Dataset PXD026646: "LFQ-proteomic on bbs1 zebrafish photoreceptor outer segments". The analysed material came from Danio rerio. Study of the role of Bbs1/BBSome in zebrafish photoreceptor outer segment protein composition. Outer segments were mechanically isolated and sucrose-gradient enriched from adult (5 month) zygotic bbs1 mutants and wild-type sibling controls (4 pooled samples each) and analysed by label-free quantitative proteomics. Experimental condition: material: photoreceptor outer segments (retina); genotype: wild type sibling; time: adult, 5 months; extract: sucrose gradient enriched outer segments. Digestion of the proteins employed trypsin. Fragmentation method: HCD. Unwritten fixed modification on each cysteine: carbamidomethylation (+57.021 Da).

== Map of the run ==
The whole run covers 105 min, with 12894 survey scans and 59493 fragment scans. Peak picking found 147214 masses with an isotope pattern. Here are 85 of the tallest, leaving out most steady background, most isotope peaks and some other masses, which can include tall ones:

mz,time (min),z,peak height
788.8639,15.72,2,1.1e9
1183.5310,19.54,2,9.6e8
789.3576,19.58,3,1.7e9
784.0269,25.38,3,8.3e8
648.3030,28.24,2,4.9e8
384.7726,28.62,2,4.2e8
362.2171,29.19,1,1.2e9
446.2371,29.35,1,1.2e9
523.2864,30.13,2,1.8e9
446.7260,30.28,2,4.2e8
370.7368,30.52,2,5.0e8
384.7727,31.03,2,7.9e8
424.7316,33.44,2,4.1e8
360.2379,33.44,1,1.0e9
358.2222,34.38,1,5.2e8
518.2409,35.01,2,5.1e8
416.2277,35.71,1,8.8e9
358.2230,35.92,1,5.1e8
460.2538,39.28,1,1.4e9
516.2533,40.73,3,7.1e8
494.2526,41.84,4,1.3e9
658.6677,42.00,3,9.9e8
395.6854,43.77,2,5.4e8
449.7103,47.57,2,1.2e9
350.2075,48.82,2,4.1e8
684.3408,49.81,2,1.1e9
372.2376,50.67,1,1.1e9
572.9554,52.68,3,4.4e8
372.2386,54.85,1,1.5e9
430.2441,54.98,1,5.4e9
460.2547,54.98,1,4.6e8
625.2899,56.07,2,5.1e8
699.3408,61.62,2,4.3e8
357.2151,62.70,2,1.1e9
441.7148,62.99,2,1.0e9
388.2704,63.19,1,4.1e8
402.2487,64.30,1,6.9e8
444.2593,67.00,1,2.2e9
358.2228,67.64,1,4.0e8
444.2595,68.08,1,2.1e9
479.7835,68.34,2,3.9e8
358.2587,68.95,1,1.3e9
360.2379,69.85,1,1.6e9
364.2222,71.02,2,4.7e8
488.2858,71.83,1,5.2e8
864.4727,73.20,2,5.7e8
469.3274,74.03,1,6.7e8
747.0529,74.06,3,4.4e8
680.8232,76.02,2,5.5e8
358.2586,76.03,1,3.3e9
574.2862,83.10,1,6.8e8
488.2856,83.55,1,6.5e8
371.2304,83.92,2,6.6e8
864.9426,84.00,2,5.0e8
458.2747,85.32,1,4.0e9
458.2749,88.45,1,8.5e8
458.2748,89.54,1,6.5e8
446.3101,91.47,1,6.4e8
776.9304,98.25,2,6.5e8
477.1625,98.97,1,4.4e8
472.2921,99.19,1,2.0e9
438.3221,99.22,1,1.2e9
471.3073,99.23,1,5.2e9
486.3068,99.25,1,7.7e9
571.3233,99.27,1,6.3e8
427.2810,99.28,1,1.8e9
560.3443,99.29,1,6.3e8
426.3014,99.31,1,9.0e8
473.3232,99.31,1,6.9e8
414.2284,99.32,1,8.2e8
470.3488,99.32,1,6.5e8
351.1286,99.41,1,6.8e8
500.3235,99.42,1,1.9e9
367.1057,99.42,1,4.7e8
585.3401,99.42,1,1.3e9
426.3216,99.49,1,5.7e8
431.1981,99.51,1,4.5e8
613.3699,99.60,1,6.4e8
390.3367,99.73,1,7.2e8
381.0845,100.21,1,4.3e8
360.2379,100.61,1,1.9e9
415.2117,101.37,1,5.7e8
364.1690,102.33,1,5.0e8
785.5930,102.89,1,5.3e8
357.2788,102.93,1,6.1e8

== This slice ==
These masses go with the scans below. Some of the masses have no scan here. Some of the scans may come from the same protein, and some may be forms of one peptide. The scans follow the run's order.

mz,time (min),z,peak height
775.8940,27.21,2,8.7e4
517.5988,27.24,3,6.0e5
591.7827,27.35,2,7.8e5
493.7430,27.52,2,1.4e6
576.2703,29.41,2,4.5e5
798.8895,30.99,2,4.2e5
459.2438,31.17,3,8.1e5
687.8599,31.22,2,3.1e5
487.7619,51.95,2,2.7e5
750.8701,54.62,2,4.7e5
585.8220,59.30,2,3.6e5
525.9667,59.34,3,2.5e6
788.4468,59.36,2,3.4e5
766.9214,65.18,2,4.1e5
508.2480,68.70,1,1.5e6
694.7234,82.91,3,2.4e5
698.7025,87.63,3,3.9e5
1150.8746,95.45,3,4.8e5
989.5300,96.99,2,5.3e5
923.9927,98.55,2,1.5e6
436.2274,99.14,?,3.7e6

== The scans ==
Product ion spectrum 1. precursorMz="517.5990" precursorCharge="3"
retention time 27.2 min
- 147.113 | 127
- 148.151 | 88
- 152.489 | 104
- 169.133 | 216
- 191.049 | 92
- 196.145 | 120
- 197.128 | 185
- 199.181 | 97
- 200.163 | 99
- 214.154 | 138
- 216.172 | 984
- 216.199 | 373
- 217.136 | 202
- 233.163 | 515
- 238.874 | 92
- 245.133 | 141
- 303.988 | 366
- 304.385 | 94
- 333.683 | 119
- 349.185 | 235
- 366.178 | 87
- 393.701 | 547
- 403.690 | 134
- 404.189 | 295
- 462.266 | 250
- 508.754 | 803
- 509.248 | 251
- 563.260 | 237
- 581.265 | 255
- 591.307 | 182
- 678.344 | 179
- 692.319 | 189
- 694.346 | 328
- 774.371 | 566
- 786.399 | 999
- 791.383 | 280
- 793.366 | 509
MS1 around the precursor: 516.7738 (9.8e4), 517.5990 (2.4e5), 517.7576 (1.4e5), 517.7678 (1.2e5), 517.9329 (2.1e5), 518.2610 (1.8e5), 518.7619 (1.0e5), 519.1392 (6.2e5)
Match: EVHSQLAPGQEEVK
How sure: highly likely
Next best: none
Source protein: Caveolae-associated protein 2b (cavin2b, F1R665)
Annotated peaks:
- 147.113: y_1
- 786.399: y_7
- 393.701: y_7^2+
- 366.178: b_3
- 581.265: b_5
- 694.346: b_6
- 563.260: b_5-H2O

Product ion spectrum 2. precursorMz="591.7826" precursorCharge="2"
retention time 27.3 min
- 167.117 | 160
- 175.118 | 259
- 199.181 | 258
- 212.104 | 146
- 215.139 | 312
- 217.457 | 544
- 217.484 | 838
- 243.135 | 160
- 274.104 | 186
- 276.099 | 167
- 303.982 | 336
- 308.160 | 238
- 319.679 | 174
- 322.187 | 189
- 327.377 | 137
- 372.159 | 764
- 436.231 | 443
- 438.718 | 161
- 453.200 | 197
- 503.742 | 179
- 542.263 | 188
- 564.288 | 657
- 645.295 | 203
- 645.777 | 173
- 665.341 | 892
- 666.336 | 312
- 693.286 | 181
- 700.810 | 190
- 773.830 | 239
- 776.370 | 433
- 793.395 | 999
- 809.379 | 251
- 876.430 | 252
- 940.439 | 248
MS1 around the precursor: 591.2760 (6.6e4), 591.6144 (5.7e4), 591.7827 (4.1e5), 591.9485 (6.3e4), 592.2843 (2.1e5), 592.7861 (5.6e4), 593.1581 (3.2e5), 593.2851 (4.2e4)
Match: ELM[+15.9949]QTQNFR
How sure: almost certain
Next best: none
Source protein: Glycerol-3-phosphate dehydrogenase [NAD(+)] (gpd1b, Q7T1E0)
Annotated peaks:
- 175.118: y_1
- 322.187: y_2
- 436.231: y_3
- 564.288: y_4
- 665.341: y_5
- 793.395: y_6
- 940.439: y_7
- 243.135: b_2
- 776.370: y_6-NH3
- 876.430: y_7-CH4SO
- 372.159: b_3-H2O
- 215.139: a_2

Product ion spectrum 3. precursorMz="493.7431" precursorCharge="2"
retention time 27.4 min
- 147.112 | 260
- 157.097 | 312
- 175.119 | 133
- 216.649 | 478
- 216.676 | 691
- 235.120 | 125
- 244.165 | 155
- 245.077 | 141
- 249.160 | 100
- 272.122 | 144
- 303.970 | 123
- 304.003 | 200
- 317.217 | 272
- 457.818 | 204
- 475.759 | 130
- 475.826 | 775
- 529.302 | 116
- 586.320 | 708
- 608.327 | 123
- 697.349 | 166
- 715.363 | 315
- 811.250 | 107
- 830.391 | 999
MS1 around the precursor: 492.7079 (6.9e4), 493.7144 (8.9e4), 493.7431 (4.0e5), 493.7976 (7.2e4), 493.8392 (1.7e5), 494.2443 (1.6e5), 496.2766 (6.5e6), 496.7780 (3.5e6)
Match: GVDEGPDGLK
How sure: almost certain
Next best: none
Source protein: Glycerol-3-phosphate dehydrogenase [NAD(+)] (gpd1b, Q7T1E0)
Annotated peaks:
- 147.112: y_1
- 317.217: y_3
- 529.302: y_5
- 586.320: y_6
- 715.363: y_7
- 830.391: y_8
- 157.097: b_2
- 272.122: b_3
- 697.349: y_7-H2O
- 245.077: internal DE

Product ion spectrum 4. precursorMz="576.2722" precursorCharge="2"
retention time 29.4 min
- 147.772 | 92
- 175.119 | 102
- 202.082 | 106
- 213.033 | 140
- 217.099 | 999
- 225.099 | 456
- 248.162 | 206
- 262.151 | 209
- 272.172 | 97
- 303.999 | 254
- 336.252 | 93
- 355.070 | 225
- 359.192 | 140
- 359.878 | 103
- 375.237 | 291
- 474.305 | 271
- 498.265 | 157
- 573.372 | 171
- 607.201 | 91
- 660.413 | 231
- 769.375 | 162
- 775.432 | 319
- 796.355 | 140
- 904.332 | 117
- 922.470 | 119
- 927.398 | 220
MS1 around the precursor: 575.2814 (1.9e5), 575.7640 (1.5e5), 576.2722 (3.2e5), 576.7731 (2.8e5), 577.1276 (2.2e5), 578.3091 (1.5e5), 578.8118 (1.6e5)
Match: NDM[+15.9949]DSVVISR
How sure: almost certain
Next best: none
Source protein: Protein PALS1 (pals1a, Q8JHF4)
Annotated peaks:
- 175.119: y_1
- 262.151: y_2
- 375.237: y_3
- 474.305: y_4
- 573.372: y_5
- 660.413: y_6
- 775.432: y_7
- 922.470: y_8
- 202.082: a_2

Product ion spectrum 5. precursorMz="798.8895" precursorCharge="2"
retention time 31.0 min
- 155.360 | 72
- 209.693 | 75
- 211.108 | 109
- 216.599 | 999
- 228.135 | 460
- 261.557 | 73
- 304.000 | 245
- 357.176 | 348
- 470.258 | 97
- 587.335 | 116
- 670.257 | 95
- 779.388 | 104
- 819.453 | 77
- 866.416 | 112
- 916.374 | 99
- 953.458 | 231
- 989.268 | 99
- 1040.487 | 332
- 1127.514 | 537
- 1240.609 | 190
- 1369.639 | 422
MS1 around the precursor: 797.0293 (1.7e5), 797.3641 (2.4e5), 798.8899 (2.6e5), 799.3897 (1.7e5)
Match: VQELSSSSSSTELSR
How sure: almost certain
Next best: none
Source protein: Hsp90 co-chaperone Cdc37 (cdc37, Q7ZV56)
Annotated peaks:
- 779.388: y_7
- 866.416: y_8
- 953.458: y_9
- 1040.487: y_10
- 1127.514: y_11
- 1240.609: y_12
- 1369.639: y_13
- 228.135: b_2
- 357.176: b_3
- 470.258: b_4
- 211.108: b_2-NH3

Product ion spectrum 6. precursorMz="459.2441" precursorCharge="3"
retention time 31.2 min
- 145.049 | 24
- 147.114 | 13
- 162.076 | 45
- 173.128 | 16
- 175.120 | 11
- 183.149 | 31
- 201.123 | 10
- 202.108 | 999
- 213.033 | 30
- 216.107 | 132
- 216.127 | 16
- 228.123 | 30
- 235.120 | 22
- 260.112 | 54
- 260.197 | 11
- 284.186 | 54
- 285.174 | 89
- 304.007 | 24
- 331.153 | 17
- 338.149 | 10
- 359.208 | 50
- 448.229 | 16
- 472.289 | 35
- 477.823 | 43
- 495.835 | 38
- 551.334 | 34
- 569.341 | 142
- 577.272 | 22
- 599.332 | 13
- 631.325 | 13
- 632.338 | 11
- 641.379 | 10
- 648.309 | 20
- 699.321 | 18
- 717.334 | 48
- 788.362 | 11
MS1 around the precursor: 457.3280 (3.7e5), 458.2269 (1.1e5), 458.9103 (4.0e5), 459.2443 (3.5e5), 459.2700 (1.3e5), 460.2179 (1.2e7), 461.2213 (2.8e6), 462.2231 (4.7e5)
Match: HPNVEASAPISPR selected as M+1
How sure: almost certain
Next best: none
Source protein: Cadherin-related family member 5 isoform X12 (cdhr5-rs, A0A8M9PHV2)
Annotated peaks:
- 175.120: y_1
- 359.208: y_3
- 472.289: y_4
- 569.341: y_5
- 285.174: y_5^2+
- 235.120: b_2
- 448.229: b_4
- 577.272: b_5
- 648.309: b_6
- 551.334: y_5-H2O
- 331.153: b_3-H2O
- 216.107: b_4-NH3^2+
- 717.334: b_7-H2O
- 788.362: b_8-H2O

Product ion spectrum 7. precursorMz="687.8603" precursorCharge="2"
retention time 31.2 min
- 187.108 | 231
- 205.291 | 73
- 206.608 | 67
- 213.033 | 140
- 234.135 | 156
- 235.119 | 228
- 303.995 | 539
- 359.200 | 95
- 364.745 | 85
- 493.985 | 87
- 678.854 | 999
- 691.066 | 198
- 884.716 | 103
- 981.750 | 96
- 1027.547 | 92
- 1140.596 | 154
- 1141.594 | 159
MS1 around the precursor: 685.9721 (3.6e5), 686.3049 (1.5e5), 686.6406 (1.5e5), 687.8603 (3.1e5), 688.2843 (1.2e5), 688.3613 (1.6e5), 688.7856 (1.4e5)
Match: HPNVEASAPISPR
How sure: about even
Next best: none
Source protein: Cadherin-related family member 5 isoform X12 (cdhr5-rs, A0A8M9PHV2), if the peptide is right
Annotated peaks:
- 359.200: y_3
- 1140.596: y_11
- 235.119: b_2
- 678.854: p-H2O^2+
- 1141.594: y_11 13C

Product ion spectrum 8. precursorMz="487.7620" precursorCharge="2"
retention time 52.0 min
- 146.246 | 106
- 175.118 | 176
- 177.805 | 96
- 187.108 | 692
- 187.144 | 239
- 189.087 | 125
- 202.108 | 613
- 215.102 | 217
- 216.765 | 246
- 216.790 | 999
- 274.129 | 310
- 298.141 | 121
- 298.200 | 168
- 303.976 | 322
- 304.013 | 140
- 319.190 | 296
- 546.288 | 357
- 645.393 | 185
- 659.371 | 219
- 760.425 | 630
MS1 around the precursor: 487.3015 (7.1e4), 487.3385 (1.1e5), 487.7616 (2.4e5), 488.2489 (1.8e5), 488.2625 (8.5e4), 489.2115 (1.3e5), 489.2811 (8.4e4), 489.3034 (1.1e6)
Match: DVTIEELR
How sure: almost certain
Next best: none
Source protein: NADPH:adrenodoxin oxidoreductase, mitochondrial (fdxr, E7FB58)
Annotated peaks:
- 175.118: y_1
- 546.288: y_4
- 659.371: y_5
- 760.425: y_6
- 215.102: b_2
- 298.141: b_3-H2O
- 187.108: a_2

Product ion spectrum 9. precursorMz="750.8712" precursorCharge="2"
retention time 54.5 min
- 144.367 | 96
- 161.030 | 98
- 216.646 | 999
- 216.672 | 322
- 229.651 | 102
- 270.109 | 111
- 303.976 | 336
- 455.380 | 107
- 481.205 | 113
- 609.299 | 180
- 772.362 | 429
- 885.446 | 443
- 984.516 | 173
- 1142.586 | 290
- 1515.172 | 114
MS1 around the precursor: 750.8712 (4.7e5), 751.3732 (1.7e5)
Match: EASAGTVIYSYSPR
How sure: highly likely
Next best: none
Source protein: NADH dehydrogenase [ubiquinone] 1 alpha subcomplex assembly factor 3 (ndufaf3, A1L1F1)
Annotated peaks:
- 609.299: y_5
- 772.362: y_6
- 885.446: y_7
- 984.516: y_8
- 1142.586: y_10
- 270.109: b_3-H2O

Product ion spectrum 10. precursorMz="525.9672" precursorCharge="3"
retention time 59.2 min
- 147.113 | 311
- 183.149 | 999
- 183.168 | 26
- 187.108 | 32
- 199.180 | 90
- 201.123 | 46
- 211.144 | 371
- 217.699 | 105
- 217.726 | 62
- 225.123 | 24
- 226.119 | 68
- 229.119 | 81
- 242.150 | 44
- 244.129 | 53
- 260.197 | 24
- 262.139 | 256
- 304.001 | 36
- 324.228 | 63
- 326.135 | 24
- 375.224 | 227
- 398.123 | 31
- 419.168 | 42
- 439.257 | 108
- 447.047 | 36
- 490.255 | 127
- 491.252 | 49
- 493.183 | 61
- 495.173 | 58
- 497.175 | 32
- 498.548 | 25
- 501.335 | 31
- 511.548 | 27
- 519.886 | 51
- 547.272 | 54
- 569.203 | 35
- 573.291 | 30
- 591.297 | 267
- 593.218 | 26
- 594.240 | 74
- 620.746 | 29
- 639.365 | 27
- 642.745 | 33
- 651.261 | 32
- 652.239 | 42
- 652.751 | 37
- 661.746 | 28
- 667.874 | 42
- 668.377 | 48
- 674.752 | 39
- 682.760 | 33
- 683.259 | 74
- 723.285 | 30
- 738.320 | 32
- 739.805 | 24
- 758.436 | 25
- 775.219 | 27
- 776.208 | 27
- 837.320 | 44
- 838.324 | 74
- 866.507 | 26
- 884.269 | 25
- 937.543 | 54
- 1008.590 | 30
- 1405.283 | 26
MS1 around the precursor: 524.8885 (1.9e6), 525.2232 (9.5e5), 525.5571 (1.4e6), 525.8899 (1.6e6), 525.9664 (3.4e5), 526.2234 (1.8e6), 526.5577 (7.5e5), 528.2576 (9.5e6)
Match: LQGPATAAEVHQILK
How sure: highly likely
Next best: none
Source protein: Glycerol-3-phosphate dehydrogenase [NAD(+)] (gpd1b, Q7T1E0)
Annotated peaks:
- 147.113: y_1
- 260.197: y_2
- 501.335: y_4
- 866.507: y_7
- 937.543: y_8
- 1008.590: y_9
- 639.365: y_12^2+
- 667.874: y_13^2+
- 242.150: b_2
- 225.123: b_2-NH3
- 668.377: y_13^2+ 13C

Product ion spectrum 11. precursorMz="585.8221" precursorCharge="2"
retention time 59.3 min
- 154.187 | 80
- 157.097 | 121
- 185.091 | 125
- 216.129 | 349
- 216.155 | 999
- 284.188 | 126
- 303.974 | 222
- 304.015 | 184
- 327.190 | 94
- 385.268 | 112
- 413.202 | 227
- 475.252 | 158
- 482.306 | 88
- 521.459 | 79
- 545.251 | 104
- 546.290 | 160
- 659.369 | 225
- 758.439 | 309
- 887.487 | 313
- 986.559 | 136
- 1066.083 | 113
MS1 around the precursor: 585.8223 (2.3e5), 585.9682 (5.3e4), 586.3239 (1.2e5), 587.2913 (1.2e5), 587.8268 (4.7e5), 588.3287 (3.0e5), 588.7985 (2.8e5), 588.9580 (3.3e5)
Match: SPVEVLAGVDGK
How sure: almost certain
Next best: none
Source protein: NADPH:adrenodoxin oxidoreductase, mitochondrial (fdxr, E7FB58)
Annotated peaks:
- 475.252: y_5
- 546.290: y_6
- 659.369: y_7
- 758.439: y_8
- 887.487: y_9
- 986.559: y_10
- 185.091: b_2
- 413.202: b_4
- 157.097: a_2

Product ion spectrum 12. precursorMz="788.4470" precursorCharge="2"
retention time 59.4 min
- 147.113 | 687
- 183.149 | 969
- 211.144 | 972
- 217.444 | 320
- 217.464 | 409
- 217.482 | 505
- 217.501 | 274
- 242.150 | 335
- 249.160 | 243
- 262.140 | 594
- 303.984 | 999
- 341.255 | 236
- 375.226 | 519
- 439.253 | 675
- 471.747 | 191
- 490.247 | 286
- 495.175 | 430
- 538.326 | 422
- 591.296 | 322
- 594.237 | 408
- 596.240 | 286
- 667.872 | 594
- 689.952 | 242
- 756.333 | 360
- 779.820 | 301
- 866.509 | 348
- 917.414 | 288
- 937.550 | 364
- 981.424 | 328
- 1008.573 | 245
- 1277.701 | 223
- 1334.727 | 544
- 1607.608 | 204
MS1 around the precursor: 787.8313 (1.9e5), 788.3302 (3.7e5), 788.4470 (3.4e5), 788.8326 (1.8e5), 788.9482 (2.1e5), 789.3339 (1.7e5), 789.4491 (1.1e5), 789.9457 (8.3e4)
The same neutral mass as scan 10, in a different charge state and at about the same time. Recurring here: scan 10's b_2, y_1, y_7, y_8, y_9 and y_13^2+.
Match: LQGPATAAEVHQILK
How sure: highly likely
Next best: none
Source protein: Glycerol-3-phosphate dehydrogenase [NAD(+)] (gpd1b, Q7T1E0)
Annotated peaks:
- 147.113: y_1
- 866.509: y_7
- 937.550: y_8
- 1008.573: y_9
- 1277.701: y_12
- 1334.727: y_13
- 667.872: y_13^2+
- 242.150: b_2

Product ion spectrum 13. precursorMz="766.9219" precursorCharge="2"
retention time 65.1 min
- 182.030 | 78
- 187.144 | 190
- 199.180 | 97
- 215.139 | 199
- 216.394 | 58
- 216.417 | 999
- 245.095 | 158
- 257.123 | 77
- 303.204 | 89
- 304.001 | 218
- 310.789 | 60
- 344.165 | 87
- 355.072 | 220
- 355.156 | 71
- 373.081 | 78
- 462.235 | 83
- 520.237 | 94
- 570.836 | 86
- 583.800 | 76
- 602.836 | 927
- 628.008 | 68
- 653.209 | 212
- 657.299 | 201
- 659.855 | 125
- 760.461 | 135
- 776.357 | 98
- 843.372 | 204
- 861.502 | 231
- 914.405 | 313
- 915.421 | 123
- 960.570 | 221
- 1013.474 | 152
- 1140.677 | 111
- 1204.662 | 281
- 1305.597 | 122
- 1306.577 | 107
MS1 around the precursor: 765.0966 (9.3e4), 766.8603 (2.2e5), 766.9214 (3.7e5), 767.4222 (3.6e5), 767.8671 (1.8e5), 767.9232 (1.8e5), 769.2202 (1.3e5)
Match: TLNPM[+15.9949]VTGTSVLGVK
How sure: highly likely
Next best: none
Source protein: Proteasome subunit beta (psmb4, A8E7N8)
Annotated peaks:
- 303.204: y_3
- 760.461: y_8
- 861.502: y_9
- 960.570: y_10
- 1204.662: y_12
- 602.836: y_12^2+
- 659.855: y_13^2+
- 215.139: b_2
- 570.836: y_12-CH4SO^2+
- 187.144: a_2
- 344.165: internal PM[+15.9949]V

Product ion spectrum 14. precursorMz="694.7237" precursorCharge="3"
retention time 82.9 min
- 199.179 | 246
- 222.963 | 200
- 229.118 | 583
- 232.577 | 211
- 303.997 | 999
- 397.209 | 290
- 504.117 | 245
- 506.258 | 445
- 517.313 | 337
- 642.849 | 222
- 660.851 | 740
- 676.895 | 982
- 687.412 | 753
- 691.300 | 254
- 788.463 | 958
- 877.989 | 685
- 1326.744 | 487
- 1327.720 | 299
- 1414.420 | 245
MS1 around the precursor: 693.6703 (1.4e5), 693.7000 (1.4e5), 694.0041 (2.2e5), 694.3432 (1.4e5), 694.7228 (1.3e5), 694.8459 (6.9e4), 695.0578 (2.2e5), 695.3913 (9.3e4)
Match: LDVSVNKPGAEAITGLLQTR
How sure: highly likely
Next best: none
Source protein: NADPH:adrenodoxin oxidoreductase, mitochondrial (fdxr, E7FB58)
Annotated peaks:
- 517.313: y_4
- 687.412: y_6
- 788.463: y_7
- 1326.744: y_13
- 877.989: y_17^2+
- 229.118: b_2
- 397.209: b_4-H2O

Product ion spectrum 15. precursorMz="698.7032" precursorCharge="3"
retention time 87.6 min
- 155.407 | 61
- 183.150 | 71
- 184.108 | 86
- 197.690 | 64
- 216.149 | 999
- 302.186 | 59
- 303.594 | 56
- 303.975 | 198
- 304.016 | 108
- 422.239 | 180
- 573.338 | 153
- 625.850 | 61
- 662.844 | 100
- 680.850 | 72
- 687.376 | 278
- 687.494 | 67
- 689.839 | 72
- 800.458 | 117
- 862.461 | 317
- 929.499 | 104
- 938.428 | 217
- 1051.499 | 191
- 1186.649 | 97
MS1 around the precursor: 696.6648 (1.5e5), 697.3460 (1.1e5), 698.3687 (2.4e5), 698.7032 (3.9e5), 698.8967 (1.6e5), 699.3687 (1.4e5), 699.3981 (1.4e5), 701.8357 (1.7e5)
Match: SGLLHEGDEILEINGVEIR selected as M+1
How sure: highly likely
Next best: none
Source protein: Protein PALS1 (pals1a, Q8JHF4)
Annotated peaks:
- 573.338: y_5
- 687.376: y_6
- 800.458: y_7
- 929.499: y_8
- 938.428: b_9
- 1051.499: b_10

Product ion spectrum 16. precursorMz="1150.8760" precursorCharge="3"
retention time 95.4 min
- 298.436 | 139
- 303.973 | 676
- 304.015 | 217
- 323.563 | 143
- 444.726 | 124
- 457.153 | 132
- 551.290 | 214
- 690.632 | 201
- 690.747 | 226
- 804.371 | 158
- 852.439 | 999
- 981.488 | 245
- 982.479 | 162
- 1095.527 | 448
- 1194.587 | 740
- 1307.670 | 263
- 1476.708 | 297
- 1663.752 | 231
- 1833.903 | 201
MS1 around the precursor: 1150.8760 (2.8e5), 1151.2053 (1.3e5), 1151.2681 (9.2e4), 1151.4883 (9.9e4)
Match: no confident match

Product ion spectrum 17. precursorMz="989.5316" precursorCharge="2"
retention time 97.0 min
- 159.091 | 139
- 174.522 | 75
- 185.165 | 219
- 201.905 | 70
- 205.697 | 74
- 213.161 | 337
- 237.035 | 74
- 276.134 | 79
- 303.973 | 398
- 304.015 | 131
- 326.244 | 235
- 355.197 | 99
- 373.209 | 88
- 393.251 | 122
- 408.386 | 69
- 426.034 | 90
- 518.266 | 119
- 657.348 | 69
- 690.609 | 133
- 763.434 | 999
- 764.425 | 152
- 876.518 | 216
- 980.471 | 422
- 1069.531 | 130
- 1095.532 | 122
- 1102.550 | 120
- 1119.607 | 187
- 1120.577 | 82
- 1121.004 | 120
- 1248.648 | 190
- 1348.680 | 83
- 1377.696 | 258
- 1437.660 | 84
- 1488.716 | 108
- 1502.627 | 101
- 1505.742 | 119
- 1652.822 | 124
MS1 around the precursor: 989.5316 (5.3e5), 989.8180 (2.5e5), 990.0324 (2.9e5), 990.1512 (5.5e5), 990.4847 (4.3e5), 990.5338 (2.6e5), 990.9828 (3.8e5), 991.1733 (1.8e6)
Match: VLIFQEENEIPSSVFVK
How sure: almost certain
Next best: none
Source protein: Caveolae-associated protein 2b (cavin2b, F1R665)
Annotated peaks:
- 393.251: y_3
- 763.434: y_7
- 876.518: y_8
- 1119.607: y_10
- 1248.648: y_11
- 1377.696: y_12
- 1505.742: y_13
- 1652.822: y_14
- 213.161: b_2
- 326.244: b_3
- 1102.550: b_9
- 1488.716: y_13-NH3
- 185.165: a_2
- 276.134: internal FQ
- 518.266: internal IFQE

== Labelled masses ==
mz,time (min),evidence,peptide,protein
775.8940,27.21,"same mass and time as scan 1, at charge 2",EVHSQLAPGQEEVK,cavin2b
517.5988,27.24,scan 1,EVHSQLAPGQEEVK,cavin2b
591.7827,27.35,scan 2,ELM[+15.9949]QTQNFR,gpd1b
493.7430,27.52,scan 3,GVDEGPDGLK,gpd1b
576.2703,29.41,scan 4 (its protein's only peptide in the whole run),NDM[+15.9949]DSVVISR,pals1a (rests on one peptide)
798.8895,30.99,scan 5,VQELSSSSSSTELSR,cdc37
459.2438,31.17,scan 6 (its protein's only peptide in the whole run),HPNVEASAPISPR selected as M+1,cdhr5-rs (rests on one peptide)
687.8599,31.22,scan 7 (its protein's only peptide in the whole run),HPNVEASAPISPR (uncertain),"cdhr5-rs, if the peptide is right (rests on one peptide)"
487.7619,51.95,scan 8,DVTIEELR,fdxr
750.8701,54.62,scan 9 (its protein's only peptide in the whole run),EASAGTVIYSYSPR,ndufaf3 (rests on one peptide)
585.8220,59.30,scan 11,SPVEVLAGVDGK,fdxr
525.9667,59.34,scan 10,LQGPATAAEVHQILK,gpd1b
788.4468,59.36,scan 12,LQGPATAAEVHQILK,gpd1b
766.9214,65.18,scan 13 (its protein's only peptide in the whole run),TLNPM[+15.9949]VTGTSVLGVK,psmb4 (rests on one peptide)
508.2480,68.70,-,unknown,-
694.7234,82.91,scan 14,LDVSVNKPGAEAITGLLQTR,fdxr
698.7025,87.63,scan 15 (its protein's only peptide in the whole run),SGLLHEGDEILEINGVEIR selected as M+1,pals1a (rests on one peptide)
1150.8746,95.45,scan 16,unknown,-
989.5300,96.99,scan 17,VLIFQEENEIPSSVFVK,cavin2b
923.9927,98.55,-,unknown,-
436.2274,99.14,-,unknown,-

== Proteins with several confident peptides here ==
- Scans 1 and 17: 2 peptides of Caveolae-associated protein 2b (cavin2b, F1R665). These scans cover residues 182-198 and 372-385 of its 474 residues.
- Scans 2, 3, 10 and 12: 3 peptides of Glycerol-3-phosphate dehydrogenase [NAD(+)] (gpd1b, Q7T1E0). These scans cover residues 121-130, 179-187 and 298-312 of its 350 residues.
- Scans 4 and 15: 2 peptides of Protein PALS1 (pals1a, Q8JHF4). These scans cover residues 275-284 and 294-312 of its 677 residues.
- Scans 8, 11 and 14: 3 peptides of NADPH:adrenodoxin oxidoreductase, mitochondrial (fdxr, E7FB58). These scans cover residues 117-124, 304-315 and 424-443 of its 486 residues.